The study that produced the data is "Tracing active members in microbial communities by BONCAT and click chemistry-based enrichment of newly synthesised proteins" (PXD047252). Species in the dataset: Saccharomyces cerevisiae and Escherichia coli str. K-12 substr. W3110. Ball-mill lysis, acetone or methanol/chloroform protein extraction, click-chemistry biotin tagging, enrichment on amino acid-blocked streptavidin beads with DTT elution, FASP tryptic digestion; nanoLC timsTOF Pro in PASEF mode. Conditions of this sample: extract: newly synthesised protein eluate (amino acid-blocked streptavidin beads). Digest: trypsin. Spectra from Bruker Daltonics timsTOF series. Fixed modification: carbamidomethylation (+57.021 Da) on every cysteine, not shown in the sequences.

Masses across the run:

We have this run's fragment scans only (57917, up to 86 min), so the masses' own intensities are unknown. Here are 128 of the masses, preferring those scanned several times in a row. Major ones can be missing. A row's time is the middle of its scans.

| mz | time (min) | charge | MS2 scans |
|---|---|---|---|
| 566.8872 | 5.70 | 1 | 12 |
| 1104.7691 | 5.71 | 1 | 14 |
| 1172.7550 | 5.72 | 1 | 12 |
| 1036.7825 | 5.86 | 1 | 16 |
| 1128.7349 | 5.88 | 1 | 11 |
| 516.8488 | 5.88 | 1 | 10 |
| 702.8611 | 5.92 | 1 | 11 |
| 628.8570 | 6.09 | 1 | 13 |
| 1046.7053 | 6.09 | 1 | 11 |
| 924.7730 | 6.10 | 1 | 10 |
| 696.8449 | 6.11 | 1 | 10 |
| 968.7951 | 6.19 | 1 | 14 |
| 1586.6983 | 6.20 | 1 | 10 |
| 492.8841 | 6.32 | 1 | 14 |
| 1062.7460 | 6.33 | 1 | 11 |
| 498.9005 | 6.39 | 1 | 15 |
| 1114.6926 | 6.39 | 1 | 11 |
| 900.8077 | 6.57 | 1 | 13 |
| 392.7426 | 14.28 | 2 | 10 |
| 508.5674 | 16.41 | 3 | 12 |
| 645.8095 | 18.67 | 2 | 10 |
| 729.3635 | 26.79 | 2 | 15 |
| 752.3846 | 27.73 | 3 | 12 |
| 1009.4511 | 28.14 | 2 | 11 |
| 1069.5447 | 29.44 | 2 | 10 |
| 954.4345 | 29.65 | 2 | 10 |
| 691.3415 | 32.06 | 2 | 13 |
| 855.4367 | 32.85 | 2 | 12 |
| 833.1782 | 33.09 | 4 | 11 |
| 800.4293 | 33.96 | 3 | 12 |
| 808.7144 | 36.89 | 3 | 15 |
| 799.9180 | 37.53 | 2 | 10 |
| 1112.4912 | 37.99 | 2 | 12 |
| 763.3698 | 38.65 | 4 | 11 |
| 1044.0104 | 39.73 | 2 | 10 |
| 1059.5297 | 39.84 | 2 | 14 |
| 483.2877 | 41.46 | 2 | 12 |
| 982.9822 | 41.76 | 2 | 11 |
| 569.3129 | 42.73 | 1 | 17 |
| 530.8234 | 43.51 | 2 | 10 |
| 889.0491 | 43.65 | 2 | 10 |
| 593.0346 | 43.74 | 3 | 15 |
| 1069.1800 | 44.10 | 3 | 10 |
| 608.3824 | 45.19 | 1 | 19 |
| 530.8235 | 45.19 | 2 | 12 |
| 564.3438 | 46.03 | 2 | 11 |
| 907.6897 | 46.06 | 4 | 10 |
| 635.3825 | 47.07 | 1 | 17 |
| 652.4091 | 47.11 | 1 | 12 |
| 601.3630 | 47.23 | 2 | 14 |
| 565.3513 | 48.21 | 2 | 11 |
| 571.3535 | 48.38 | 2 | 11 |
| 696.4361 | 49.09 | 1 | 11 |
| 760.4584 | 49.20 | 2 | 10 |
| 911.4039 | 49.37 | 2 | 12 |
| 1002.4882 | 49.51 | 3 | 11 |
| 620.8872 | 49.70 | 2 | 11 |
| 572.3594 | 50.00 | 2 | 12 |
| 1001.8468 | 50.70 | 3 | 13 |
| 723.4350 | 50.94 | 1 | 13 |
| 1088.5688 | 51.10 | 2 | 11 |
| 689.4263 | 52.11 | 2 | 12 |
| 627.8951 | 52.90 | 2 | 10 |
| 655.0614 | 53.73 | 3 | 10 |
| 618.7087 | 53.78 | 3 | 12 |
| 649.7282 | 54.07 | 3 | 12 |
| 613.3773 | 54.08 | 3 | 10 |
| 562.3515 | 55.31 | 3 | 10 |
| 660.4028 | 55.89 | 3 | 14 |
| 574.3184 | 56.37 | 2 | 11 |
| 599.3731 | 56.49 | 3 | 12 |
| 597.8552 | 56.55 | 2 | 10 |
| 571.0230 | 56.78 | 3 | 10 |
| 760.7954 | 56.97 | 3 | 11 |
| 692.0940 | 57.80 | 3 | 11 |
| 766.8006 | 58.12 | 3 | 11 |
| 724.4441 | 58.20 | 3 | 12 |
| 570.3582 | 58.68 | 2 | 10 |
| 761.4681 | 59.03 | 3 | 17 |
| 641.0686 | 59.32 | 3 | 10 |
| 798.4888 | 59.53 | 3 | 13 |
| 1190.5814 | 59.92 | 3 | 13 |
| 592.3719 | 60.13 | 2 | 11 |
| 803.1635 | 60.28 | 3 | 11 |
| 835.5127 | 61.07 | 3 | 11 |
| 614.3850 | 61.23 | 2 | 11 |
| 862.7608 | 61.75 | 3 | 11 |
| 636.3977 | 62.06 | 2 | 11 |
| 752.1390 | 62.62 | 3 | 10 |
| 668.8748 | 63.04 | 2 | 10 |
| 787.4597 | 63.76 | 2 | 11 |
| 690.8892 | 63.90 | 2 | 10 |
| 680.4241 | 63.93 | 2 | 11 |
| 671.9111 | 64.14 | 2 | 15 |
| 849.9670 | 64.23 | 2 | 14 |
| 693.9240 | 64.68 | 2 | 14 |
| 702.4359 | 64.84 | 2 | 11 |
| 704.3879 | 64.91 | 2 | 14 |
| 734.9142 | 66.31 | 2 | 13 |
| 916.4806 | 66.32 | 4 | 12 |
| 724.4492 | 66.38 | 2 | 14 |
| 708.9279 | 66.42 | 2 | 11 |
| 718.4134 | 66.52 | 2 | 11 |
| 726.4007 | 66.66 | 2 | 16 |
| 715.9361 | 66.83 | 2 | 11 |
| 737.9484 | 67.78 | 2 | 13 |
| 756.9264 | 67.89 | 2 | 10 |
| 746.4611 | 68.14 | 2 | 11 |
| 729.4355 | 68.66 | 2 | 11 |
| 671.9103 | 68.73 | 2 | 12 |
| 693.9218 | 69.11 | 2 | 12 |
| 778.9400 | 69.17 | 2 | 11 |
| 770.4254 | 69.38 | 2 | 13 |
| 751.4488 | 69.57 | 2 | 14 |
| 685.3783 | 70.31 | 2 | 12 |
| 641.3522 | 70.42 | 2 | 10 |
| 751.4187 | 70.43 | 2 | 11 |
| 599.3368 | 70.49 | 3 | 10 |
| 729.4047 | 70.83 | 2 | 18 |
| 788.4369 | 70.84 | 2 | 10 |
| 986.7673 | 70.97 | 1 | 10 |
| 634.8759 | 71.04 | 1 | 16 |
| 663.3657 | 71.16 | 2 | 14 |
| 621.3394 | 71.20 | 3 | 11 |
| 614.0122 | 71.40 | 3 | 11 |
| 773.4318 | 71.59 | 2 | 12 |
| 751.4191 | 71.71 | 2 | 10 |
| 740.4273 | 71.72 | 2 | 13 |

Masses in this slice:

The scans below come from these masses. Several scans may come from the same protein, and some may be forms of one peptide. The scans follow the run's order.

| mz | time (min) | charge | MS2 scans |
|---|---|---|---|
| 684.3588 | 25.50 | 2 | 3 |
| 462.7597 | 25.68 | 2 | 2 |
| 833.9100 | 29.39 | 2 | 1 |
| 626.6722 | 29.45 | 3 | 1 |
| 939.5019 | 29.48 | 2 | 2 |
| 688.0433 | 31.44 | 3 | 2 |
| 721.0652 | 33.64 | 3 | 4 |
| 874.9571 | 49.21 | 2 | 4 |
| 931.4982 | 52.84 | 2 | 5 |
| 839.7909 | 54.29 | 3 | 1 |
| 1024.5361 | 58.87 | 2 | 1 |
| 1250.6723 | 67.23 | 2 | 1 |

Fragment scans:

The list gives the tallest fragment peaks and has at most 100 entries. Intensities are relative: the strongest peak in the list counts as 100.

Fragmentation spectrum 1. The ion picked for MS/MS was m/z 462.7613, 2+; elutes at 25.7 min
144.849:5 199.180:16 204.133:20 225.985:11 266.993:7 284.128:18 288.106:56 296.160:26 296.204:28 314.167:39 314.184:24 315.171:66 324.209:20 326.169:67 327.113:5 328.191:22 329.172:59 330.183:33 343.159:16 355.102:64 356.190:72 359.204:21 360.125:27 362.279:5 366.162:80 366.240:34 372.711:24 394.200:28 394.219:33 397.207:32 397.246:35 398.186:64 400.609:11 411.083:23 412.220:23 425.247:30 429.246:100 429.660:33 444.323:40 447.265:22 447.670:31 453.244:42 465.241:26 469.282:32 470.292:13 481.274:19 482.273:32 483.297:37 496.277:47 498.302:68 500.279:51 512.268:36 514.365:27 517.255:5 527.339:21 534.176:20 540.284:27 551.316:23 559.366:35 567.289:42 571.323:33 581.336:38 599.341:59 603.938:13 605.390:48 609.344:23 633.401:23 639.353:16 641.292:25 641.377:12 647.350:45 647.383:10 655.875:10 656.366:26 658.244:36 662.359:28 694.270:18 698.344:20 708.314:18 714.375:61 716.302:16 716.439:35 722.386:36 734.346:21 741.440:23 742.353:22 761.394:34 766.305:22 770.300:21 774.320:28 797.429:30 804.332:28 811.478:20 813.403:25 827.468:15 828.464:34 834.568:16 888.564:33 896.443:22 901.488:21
Best candidate: PLDVAPQGK [99%]
From: Beta-galactosidase (lacZ, P00722)
Assignments: y2+ 204.133, y4+ 429.246, y5+ 500.279, y6+ 599.341, y7+ 714.375, y8+ 827.468, b3+ 326.169, b4+ 425.247, b5+ 496.277, y3-NH3+ 315.171, y4-NH3+ 412.220, b8-NH3+ 761.394, a4+ 397.246

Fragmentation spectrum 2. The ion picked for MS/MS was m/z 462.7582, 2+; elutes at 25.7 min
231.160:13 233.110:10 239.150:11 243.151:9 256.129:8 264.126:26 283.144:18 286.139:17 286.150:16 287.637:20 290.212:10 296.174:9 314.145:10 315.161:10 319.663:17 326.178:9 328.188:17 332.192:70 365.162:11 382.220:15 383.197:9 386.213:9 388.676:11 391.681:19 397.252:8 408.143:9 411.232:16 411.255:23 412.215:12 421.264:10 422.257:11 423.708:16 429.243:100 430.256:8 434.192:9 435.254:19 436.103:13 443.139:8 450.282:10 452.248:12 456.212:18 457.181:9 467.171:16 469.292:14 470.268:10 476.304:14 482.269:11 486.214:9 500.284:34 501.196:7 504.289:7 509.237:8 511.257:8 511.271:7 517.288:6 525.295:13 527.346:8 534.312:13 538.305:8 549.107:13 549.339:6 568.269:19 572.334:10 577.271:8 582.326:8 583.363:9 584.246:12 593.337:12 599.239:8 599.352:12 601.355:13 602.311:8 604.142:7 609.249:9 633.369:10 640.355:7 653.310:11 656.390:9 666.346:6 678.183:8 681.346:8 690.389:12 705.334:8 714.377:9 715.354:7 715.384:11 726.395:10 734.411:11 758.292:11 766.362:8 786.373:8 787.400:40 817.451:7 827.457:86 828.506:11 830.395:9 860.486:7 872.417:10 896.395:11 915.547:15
The same precursor as scan 1 and at about the same time. The peaks in common include scan 1's y4+, y5+, y6+, y7+ and y8+.
Best candidate: PLDVAPQGK [99%]
From: Beta-galactosidase (lacZ, P00722)
Assignments: y3+ 332.192, y4+ 429.243, y5+ 500.284, y6+ 599.352, y7+ 714.377, y8+ 827.457, b6+ 593.337, y3-NH3+ 315.161, y4-H2O+ 411.232, y4-NH3+ 412.215, y6-NH3+ 582.326, DVA internal 286.139, LDV internal 328.188

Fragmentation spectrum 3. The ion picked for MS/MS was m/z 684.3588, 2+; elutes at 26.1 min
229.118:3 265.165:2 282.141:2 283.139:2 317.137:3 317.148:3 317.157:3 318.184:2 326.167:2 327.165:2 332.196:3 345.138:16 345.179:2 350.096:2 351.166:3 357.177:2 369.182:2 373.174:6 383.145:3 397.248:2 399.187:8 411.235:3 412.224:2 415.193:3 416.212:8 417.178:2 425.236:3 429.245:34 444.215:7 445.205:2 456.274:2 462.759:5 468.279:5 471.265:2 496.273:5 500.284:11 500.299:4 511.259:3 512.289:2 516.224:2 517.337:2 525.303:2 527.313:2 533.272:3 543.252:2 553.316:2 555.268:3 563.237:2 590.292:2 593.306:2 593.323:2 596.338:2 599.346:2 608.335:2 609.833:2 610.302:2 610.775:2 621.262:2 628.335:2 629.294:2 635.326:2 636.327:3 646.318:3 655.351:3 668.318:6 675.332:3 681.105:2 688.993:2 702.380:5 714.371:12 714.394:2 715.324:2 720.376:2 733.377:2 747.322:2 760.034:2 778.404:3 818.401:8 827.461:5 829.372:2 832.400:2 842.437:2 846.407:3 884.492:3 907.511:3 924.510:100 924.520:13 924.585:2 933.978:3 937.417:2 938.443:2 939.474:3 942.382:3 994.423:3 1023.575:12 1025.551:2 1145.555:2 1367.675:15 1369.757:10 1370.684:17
Relative to scan 1, this peptide measures about 443.19 Da heavier. Recurring here: scan 1's y4+, y5+, y6+, y7+ and y8+. Shifted by that mass: scan 1's b5+ to 939.474 (b10+ here).
Best candidate: ASGEVPLDVAPQGK [99%]
From: Beta-galactosidase (lacZ, P00722)
Assignments: y3+ 332.196, y4+ 429.245, y5+ 500.284, y6+ 599.346, y7+ 714.371, y8+ 827.461, y9+ 924.510, y9++ 462.759, y10+ 1023.575, y10++ 512.289, b4+ 345.138, b5+ 444.215, b10+ 939.474, y4-H2O+ 411.235, y4-NH3+ 412.224, b7-H2O+ 636.327, a5+ 416.212, EV internal 229.118, PQG internal 283.139, EVP internal 326.167, VPLD internal 425.236, PLDVA internal 496.273, PLDVAP internal 593.323

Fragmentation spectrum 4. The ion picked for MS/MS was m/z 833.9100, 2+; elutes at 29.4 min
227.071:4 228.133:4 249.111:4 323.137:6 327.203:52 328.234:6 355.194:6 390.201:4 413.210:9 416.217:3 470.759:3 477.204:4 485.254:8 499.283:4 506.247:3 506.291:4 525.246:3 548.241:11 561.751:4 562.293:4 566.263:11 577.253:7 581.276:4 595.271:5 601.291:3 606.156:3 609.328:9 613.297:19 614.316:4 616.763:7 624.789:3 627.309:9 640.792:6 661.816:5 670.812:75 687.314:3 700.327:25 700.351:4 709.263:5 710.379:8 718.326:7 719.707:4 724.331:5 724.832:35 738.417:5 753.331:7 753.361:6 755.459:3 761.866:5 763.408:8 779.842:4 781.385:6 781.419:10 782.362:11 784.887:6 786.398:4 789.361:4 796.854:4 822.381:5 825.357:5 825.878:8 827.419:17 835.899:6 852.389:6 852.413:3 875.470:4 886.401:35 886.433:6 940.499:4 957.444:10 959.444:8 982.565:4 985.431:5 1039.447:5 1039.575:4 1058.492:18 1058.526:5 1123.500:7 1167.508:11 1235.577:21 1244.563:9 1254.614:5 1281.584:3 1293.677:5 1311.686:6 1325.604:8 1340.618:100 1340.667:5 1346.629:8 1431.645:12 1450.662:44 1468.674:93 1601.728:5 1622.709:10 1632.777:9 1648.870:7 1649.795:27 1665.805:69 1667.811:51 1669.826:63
Best candidate: VVQPNATAWSEAGHIS [99%]
From: Beta-galactosidase (lacZ, P00722)
Assignments: y4+ 413.210, y6+ 613.297, y7+ 700.327, y8+ 886.401, y9+ 957.444, y10+ 1058.492, y13+ 1340.618, y13++ 670.812, y14+ 1468.674, b3+ 327.203, b6+ 609.328, b7+ 710.379, b8+ 781.419, b12+ 1254.614, b15++ 781.385, y13-H2O++ 661.816, y14-H2O+ 1450.662, b8-H2O+ 763.408, b14-NH3+ 1431.645, VQ internal 228.133

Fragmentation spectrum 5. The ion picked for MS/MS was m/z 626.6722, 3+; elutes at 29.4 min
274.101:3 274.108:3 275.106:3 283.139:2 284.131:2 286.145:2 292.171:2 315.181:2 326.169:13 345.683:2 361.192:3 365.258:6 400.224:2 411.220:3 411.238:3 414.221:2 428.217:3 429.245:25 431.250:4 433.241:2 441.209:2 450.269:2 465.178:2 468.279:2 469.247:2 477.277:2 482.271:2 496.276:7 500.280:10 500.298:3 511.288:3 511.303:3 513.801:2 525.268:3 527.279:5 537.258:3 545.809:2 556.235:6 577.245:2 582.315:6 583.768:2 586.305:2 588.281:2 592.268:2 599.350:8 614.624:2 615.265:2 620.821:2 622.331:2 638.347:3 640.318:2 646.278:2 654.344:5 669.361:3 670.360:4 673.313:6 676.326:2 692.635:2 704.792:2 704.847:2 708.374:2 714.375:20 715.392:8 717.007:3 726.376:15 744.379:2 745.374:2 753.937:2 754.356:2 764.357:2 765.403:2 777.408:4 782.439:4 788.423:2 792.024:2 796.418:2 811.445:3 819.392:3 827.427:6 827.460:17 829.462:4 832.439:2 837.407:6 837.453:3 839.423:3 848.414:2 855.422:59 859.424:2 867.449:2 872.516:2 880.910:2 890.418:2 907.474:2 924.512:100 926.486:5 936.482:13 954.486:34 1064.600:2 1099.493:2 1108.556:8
Compared with scan 3, this peptide measures about 510.29 Da heavier. Shared peaks include scan 3's y4+, y5+, y6+, y7+, y8+ and y9+. Moved by the same mass: scan 3's b4+ to 855.422 (b9+ here), b5+ to 954.486 (b10+ here).
Best candidate: DGKPLASGEVPLDVAPQGK [99%]
From: Beta-galactosidase (lacZ, P00722)
Assignments: y4+ 429.245, y5+ 500.280, y6+ 599.350, y7+ 714.375, y8+ 827.460, y9+ 924.512, b5+ 511.288, b6+ 582.315, b7+ 669.361, b8+ 726.376, b9+ 855.422, b9++ 428.217, b10+ 954.486, b13++ 640.318, y9-NH3+ 907.474, b3-H2O+ 283.139, b8-H2O+ 708.374, b9-H2O+ 837.407, b10-H2O+ 936.482, b16-NH3++ 765.403, a9+ 827.427, a10+ 926.486, SGE internal 274.101, EVP internal 326.169, PLDVA internal 496.276

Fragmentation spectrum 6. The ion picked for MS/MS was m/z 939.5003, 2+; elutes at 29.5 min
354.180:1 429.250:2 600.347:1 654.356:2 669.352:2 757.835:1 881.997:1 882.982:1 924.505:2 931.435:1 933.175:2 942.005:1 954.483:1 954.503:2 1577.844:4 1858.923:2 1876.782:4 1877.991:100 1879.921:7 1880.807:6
Same neutral mass as scan 5, in a different charge state and at about the same time. Recurring here: that scan's b7+, b10+, y4+ and y9+.
Best candidate: DGKPLASGEVPLDVAPQGK [90%]
From: Beta-galactosidase (lacZ, P00722)
Assignments: y4+ 429.250, y9+ 924.505, y16+ 1577.844, y18++ 881.997, b7+ 669.352, b10+ 954.483, precursor+ 1877.991

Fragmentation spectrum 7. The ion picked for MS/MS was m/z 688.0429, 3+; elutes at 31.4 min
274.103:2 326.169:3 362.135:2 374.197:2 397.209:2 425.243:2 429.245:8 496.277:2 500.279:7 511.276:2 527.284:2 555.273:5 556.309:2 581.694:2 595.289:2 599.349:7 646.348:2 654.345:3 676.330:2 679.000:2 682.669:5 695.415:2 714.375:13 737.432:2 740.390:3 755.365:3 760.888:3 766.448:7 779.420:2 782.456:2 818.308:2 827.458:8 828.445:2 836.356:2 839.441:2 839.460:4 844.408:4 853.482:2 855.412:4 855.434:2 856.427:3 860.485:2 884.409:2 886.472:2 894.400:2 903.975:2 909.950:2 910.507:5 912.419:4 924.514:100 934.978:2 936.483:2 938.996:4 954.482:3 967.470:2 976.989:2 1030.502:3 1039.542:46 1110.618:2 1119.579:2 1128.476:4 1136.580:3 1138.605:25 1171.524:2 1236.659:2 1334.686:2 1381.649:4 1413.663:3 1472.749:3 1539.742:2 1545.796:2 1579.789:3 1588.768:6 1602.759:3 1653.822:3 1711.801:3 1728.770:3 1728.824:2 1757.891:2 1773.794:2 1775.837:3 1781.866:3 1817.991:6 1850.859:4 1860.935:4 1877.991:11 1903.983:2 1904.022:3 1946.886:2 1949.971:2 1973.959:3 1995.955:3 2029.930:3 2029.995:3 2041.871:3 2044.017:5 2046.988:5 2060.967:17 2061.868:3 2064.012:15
Relative to scan 5, the neutral mass is about 184.11 Da heavier. The peaks in common include that scan's y4+, y5+, y6+, y7+, y8+ and y9+. Moved by the same mass: scan 5's b5+ to 695.415 (b7+ here), b7+ to 853.482 (b9+ here), b8+ to 910.507 (b10+ here), b9+ to 1039.542 (b11+ here), b10+ to 1138.605 (b12+ here).
Best candidate: ALDGKPLASGEVPLDVAPQGK [99%]
From: Beta-galactosidase (lacZ, P00722)
Assignments: y4+ 429.245, y5+ 500.279, y6+ 599.349, y7+ 714.375, y8+ 827.458, y9+ 924.514, y19+ 1877.991, b7+ 695.415, b8+ 766.448, b9+ 853.482, b10+ 910.507, b11+ 1039.542, b12+ 1138.605, y19-NH3+ 1860.935, b11-H2O++ 511.276, b16-NH3+ 1545.796, a12+ 1110.618, SGE internal 274.103, EVP internal 326.169, PLDVA internal 496.277, PLASGE internal 555.273

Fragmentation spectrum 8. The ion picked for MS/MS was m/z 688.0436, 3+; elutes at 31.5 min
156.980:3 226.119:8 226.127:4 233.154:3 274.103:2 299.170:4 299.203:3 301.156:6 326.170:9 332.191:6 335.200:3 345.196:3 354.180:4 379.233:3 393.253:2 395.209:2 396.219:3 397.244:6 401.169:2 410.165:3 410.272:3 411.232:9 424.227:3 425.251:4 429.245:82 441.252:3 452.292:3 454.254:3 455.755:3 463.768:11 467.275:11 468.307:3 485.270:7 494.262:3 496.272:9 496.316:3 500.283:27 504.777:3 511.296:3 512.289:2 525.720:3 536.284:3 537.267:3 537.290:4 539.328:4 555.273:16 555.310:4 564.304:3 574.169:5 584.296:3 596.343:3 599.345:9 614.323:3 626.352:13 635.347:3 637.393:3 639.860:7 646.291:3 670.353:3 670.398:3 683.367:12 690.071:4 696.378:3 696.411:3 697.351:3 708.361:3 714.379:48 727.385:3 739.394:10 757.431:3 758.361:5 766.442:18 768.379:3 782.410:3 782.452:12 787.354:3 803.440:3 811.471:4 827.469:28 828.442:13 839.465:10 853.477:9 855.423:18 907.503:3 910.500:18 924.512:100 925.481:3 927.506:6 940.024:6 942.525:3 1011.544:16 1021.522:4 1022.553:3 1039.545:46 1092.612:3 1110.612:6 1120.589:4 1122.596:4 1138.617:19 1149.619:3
The same precursor as scan 7 and at about the same time. The peaks in common include that scan's b11+, b12+, y4+, y5+, y6+, y7+, y8+ and y9+.
Best candidate: ALDGKPLASGEVPLDVAPQGK [99%]
From: Beta-galactosidase (lacZ, P00722)
Assignments: y3+ 332.191, y4+ 429.245, y5+ 500.283, y6+ 599.345, y7+ 714.379, y8+ 827.469, y9+ 924.512, y10++ 512.289, b5+ 485.270, b8+ 766.442, b9+ 853.477, b10+ 910.500, b10++ 455.755, b11+ 1039.545, b12+ 1138.617, y4-H2O+ 411.232, y7-H2O+ 696.378, y7-NH3+ 697.351, y9-NH3+ 907.503, y9-NH3++ 454.254, b6-H2O+ 564.304, b11-H2O+ 1021.522, b12-H2O+ 1120.589, a11+ 1011.544, a12+ 1110.612, PQ internal 226.119, SGE internal 274.103, EVP internal 326.170, PLASGE internal 555.273

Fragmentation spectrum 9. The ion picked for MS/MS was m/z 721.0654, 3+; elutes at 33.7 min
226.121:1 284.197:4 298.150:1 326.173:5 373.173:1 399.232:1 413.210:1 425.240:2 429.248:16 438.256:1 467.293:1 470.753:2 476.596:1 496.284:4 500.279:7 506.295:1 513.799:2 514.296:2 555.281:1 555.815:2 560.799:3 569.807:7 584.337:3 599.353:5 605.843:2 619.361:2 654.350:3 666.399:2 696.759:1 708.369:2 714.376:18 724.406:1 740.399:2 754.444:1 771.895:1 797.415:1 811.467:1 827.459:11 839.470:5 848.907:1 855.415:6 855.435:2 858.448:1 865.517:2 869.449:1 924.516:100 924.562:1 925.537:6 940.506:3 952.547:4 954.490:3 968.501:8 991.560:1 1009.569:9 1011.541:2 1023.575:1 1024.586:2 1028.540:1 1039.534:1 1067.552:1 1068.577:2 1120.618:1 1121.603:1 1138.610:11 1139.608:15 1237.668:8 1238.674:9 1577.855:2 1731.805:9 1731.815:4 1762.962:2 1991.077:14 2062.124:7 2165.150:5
Against scan 8, this peptide measures about 99.07 Da heavier. The peaks in common include scan 8's y4+, y5+, y6+, y7+, y8+ and y9+. Shifted by that mass: scan 8's b5+ to 584.337 (b6+ here), b8+ to 865.517 (b9+ here), b9+ to 952.547 (b10+ here), b10+ to 1009.569 (b11+ here), b11+ to 1138.610 (b12+ here).
Best candidate: VALDGKPLASGEVPLDVAPQGK [99%]
From: Beta-galactosidase (lacZ, P00722)
Assignments: y4+ 429.248, y5+ 500.279, y6+ 599.353, y7+ 714.376, y8+ 827.459, y9+ 924.516, y10+ 1023.575, y16+ 1577.855, y18+ 1762.962, y20+ 1991.077, y21+ 2062.124, b3+ 284.197, b6+ 584.337, b9+ 865.517, b10+ 952.547, b11+ 1009.569, b12+ 1138.610, b12++ 569.807, b13+ 1237.668, b15++ 724.406, b11-H2O+ 991.560, b11-H2O++ 496.284, b12-H2O+ 1120.618, b12-H2O++ 560.799, b18-NH3++ 858.448, EVP internal 326.173, SGEV internal 373.173, VPLD internal 425.240, b12+ isotope 1139.608, b13+ isotope 1238.674

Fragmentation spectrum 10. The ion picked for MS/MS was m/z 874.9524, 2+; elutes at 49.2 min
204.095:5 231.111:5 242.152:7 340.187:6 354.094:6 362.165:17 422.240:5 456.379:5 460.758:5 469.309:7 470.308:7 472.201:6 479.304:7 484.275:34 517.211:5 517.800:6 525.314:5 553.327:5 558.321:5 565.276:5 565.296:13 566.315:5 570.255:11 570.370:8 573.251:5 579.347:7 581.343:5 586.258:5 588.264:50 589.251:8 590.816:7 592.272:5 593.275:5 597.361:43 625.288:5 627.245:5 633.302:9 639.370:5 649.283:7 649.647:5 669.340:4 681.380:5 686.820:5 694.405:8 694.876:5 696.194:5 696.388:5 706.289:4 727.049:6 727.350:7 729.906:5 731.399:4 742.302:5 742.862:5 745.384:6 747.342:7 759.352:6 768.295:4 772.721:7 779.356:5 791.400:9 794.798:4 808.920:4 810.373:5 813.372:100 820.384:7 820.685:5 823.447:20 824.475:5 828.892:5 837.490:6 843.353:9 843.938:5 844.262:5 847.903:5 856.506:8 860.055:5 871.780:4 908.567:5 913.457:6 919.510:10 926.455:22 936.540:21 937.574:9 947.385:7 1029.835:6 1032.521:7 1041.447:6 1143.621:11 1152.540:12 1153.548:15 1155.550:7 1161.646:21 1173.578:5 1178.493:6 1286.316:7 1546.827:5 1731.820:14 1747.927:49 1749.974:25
Best candidate: QLIELPELPQPESAGQ [98%]
From: Beta-galactosidase (lacZ, P00722)
Assignments: y2+ 204.095, y4+ 362.165, y6+ 588.264, y8+ 813.372, y9+ 926.455, y11+ 1152.540, b2+ 242.152, b4+ 484.275, b5+ 597.361, b6+ 694.405, b7+ 823.447, b8+ 936.540, b10+ 1161.646, y6-H2O+ 570.255, b5-H2O+ 579.347, b8-NH3+ 919.510, b10-H2O+ 1143.621, ELP internal 340.187, PELPQ internal 565.296, y11+ isotope 1153.548

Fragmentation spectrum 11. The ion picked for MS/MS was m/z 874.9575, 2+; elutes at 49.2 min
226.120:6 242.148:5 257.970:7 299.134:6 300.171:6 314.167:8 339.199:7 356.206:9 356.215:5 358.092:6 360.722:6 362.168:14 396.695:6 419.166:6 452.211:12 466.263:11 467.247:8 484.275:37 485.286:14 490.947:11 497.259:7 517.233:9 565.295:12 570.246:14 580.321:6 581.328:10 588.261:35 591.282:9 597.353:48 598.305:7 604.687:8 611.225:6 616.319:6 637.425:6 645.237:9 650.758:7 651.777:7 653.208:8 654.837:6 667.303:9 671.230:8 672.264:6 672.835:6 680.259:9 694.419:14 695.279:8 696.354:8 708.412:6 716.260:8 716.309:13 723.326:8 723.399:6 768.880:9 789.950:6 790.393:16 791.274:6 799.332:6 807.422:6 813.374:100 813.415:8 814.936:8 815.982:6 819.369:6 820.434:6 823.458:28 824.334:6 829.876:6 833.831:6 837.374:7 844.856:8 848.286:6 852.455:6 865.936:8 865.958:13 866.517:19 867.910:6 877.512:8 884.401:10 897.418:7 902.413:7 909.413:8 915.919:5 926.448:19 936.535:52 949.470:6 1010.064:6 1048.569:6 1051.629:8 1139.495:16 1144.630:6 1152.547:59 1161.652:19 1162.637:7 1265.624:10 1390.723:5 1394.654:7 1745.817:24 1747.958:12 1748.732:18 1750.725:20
Same precursor as scan 10 and at about the same time. The peaks in common include that scan's b7+, b8+, b10+, y4+, y6+, y8+, y9+ and y11+.
Best candidate: QLIELPELPQPESAGQ [99%]
From: Beta-galactosidase (lacZ, P00722)
Assignments: y4+ 362.168, y6+ 588.261, y7+ 716.309, y8+ 813.374, y9+ 926.448, y11+ 1152.547, y12+ 1265.624, y13+ 1394.654, b2+ 242.148, b4+ 484.275, b5+ 597.353, b6+ 694.419, b7+ 823.458, b8+ 936.535, b10+ 1161.652, y6-H2O+ 570.246, b4-H2O+ 466.263, b4-NH3+ 467.247, b10-NH3+ 1144.630, precursor-H2O++ 865.958, PQ internal 226.120, LPQ internal 339.199, LIE internal 356.215, PQPE internal 452.211, PELPQ internal 565.295

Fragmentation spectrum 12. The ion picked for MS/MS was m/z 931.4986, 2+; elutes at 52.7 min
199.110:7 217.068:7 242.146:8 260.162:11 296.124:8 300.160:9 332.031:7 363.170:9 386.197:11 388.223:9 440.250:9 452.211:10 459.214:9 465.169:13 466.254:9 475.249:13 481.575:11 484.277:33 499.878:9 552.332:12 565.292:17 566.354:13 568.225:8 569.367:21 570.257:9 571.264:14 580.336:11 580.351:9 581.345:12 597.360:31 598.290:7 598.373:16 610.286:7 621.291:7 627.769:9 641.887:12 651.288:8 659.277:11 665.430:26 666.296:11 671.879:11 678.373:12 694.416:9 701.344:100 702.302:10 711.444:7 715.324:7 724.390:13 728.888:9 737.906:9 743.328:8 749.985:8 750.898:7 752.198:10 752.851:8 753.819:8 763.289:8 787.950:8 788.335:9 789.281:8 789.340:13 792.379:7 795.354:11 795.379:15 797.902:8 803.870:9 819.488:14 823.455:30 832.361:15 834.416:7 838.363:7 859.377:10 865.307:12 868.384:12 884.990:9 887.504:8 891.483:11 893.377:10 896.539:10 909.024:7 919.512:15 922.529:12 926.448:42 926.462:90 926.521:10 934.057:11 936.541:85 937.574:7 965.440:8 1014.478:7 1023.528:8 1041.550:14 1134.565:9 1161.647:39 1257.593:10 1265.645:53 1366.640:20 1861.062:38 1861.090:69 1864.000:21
Compared with scan 11, the neutral mass is about 113.08 Da heavier. Recurring here: that scan's b2+, b4+, b5+, b6+, b7+, b8+ and b10+. Moved by the same mass: scan 11's y4+ to 475.249 (y5+ here), y6+ to 701.344 (y7+ here), y8+ to 926.462 (y9+ here), y11+ to 1265.645 (y12+ here).
Best candidate: QLIELPELPQPESAGQL [95%]; alternatively LQIELPELPQPESAGQL [5%]
These differ by one swap of neighbours.
From: Beta-galactosidase (lacZ, P00722)
Assignments, assuming the first: y2+ 260.162, y4+ 388.223, y5+ 475.249, y7+ 701.344, y9+ 926.462, y12+ 1265.645, b2+ 242.146, b4+ 484.277, b5+ 597.360, b6+ 694.416, b7+ 823.455, b8+ 936.541, b10+ 1161.647, y3-NH3+ 300.160, b5-NH3+ 580.336, b8-NH3+ 919.512, a5+ 569.367, PQPE internal 452.211, PESAGQ internal 570.257, PQPESA internal 610.286

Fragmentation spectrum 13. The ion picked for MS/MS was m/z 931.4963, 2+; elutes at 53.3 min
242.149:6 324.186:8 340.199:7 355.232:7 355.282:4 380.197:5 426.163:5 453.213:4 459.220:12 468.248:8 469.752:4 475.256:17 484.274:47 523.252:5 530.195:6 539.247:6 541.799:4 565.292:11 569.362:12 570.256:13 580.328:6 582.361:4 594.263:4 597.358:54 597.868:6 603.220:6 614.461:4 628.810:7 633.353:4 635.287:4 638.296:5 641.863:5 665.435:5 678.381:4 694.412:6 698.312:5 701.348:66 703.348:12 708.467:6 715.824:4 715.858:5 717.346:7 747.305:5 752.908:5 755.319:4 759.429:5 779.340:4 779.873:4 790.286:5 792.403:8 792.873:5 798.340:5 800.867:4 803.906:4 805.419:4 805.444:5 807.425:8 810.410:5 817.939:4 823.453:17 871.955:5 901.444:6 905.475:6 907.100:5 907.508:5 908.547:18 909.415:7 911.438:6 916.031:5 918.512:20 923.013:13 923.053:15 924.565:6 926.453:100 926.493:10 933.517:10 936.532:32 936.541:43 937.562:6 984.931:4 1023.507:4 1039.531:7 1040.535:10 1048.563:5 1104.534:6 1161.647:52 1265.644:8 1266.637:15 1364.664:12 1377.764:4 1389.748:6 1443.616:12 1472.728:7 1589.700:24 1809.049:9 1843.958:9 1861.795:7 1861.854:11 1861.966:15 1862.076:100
The same precursor as scan 12. Recurring here: scan 12's b6+, b7+, b8+, b10+, y5+, y7+, y9+ and y12+.
Best candidate: QLIELPELPQPESAGQL [98%]
From: Beta-galactosidase (lacZ, P00722)
Assignments: y5+ 475.256, y7+ 701.348, y9+ 926.453, y10+ 1039.531, y12+ 1265.644, b2+ 242.149, b3+ 355.232, b4+ 484.274, b5+ 597.358, b6+ 694.412, b7+ 823.453, b8+ 936.541, b10+ 1161.647, b5-NH3+ 580.328, b7-H2O+ 805.444, a5+ 569.362, a8+ 908.547, PQPES internal 539.247

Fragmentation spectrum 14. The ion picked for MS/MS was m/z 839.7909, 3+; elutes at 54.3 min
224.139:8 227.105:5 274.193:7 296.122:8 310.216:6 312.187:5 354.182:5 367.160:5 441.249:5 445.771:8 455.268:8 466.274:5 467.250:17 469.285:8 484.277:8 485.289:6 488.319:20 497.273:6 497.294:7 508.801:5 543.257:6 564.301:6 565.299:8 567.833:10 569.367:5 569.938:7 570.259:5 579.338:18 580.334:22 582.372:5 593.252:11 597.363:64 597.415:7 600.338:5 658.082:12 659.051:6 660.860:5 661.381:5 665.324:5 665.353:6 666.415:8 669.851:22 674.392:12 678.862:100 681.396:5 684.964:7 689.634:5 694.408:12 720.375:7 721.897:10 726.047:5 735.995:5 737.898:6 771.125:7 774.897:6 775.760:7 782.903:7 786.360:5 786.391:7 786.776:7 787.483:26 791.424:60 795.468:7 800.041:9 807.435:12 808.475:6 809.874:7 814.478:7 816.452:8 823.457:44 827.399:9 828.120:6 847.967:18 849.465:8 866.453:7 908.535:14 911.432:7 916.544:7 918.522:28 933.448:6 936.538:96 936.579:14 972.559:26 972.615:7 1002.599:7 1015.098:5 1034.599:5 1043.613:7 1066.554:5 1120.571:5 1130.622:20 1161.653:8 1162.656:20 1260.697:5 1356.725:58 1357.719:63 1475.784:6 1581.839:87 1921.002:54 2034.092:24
Relative to scan 12, this peptide measures about 655.37 Da heavier. The peaks in common include that scan's b4+, b5+, b6+, b7+, b8+ and b10+. Moved by the same mass: scan 12's y4+ to 1043.613 (y9+ here), y5+ to 1130.622 (y10+ here), y7+ to 1356.725 (y12+ here), y9+ to 1581.839 (y14+ here), y12+ to 1921.002 (y17+ here).
Best candidate: QLIELPELPQPESAGQLWLTVR [99%]
From: Beta-galactosidase (lacZ, P00722)
Assignments: y4+ 488.319, y5+ 674.392, y6+ 787.483, y8+ 972.559, y9+ 1043.613, y10+ 1130.622, y12+ 1356.725, y12++ 678.862, y14+ 1581.839, y14++ 791.424, y15++ 847.967, y17+ 1921.002, y18+ 2034.092, b4+ 484.277, b5+ 597.363, b6+ 694.408, b7+ 823.457, b8+ 936.538, b10+ 1161.653, y12-H2O++ 669.851, y14-NH3++ 782.903, b2-H2O+ 224.139, b4-H2O+ 466.274, b4-NH3+ 467.250, b5-NH3+ 580.334, b8-H2O+ 918.522, a5+ 569.367, a6+ 666.415, PELPQ internal 565.299, y12+ isotope 1357.719

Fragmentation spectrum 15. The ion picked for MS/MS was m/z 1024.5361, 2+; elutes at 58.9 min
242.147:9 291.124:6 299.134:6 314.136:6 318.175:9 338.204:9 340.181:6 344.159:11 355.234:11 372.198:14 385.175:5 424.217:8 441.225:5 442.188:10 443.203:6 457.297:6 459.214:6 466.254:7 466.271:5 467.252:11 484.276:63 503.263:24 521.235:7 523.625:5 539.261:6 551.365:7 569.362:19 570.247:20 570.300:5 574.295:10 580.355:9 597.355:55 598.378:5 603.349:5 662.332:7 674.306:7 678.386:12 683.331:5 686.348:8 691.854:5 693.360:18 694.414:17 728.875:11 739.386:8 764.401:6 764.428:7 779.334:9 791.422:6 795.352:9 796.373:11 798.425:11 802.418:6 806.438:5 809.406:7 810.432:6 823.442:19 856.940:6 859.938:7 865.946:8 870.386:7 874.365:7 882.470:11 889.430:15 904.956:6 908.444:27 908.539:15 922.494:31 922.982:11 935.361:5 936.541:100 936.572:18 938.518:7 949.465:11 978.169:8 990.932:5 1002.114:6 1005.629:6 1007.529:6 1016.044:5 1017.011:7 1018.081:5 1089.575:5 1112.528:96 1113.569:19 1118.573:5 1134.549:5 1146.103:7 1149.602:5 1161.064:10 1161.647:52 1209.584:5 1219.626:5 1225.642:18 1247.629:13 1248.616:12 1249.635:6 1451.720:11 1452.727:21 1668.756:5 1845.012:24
Compared with scan 12, the neutral mass is about 186.08 Da heavier. Shared peaks include that scan's b2+, b4+, b5+, b6+, b7+, b8+ and b10+. Shifted by that mass: scan 12's y4+ to 574.295 (y5+ here), y9+ to 1112.528 (y10+ here), y12+ to 1451.720 (y13+ here).
Best candidate: QLIELPELPQPESAGQLW [98%]
From: Beta-galactosidase (lacZ, P00722)
Assignments: y2+ 318.175, y4+ 503.263, y5+ 574.295, y10+ 1112.528, y11+ 1225.642, y13+ 1451.720, b2+ 242.147, b3+ 355.234, b4+ 484.276, b5+ 597.355, b6+ 694.414, b7+ 823.442, b8+ 936.541, b10+ 1161.647, y8-NH3+ 870.386, b3-NH3+ 338.204, b4-H2O+ 466.271, b4-NH3+ 467.252, b7-NH3+ 806.438, a5+ 569.362, a8+ 908.539, precursor-NH3++ 1016.044, PES internal 314.136, SAGQ internal 344.159, PESAGQ internal 570.247

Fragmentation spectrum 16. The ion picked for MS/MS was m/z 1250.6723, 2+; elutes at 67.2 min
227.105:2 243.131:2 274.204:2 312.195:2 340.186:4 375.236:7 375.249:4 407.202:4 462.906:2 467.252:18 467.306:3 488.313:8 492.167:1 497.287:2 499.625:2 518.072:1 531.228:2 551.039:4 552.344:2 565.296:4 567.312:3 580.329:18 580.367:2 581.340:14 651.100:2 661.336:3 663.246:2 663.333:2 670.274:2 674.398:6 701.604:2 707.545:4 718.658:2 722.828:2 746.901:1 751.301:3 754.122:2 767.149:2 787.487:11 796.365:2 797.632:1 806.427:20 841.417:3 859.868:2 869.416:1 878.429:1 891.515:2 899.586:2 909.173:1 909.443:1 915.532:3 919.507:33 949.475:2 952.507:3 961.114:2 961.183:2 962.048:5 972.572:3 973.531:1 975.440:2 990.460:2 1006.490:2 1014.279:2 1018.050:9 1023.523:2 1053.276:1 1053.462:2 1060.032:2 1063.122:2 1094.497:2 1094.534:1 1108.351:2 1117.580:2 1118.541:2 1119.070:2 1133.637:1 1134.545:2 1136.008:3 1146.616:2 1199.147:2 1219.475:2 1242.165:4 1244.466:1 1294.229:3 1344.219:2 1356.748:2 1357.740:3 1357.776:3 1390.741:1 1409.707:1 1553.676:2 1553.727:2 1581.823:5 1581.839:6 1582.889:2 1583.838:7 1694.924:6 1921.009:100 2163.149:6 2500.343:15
Relative to scan 14, this peptide measures about 17.02 Da lighter. The peaks in common include scan 14's y4+, y5+, y6+, y8+, y12+, y14+ and y17+. Shifted by that mass: that scan's b4+ to 467.252, b5+ to 580.329, b7+ to 806.427, b8+ to 919.507.
Best candidate: [-17.0265]-QLIELPELPQPESAGQLWLTVR [99%]
From: Beta-galactosidase (lacZ, P00722)
Assignments: y3+ 375.236, y4+ 488.313, y5+ 674.398, y6+ 787.487, y7+ 915.532, y8+ 972.572, y12+ 1356.748, y14+ 1581.839, y15+ 1694.924, y17+ 1921.009, y19+ 2163.149, b4+ 467.252, b5+ 580.329, b7+ 806.427, b8+ 919.507, y17-NH3++ 952.507, a5+ 552.344, a8+ 891.515, precursor-NH3++ 1242.165, precursor+ 2500.343, PE internal 227.105, ELP internal 340.186, PELPQ internal 565.296, y12+ isotope 1357.740

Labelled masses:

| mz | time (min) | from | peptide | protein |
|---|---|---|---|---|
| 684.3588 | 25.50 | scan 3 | ASGEVPLDVAPQGK | lacZ |
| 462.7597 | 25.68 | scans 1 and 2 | PLDVAPQGK | lacZ |
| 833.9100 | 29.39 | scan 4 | VVQPNATAWSEAGHIS | lacZ |
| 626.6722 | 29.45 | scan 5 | DGKPLASGEVPLDVAPQGK | lacZ |
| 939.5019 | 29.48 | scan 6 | DGKPLASGEVPLDVAPQGK | lacZ |
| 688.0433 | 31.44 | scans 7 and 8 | ALDGKPLASGEVPLDVAPQGK | lacZ |
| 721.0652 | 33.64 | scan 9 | VALDGKPLASGEVPLDVAPQGK | lacZ |
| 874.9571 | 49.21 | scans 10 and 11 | QLIELPELPQPESAGQ | lacZ |
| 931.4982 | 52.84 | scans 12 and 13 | QLIELPELPQPESAGQL | lacZ |
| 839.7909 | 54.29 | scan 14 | QLIELPELPQPESAGQLWLTVR | lacZ |
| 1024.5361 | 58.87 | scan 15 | QLIELPELPQPESAGQLW | lacZ |
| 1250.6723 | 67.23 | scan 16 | [-17.0265]-QLIELPELPQPESAGQLWLTVR | lacZ |

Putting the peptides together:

- Scans 1, 2, 3, 4, 5, 6, 7, 8, 9, 10, 11, 12, 13, 14, 15 and 16: 10 peptides of Beta-galactosidase (lacZ, P00722). These scans cover residues 657-716 of its 1024 residues.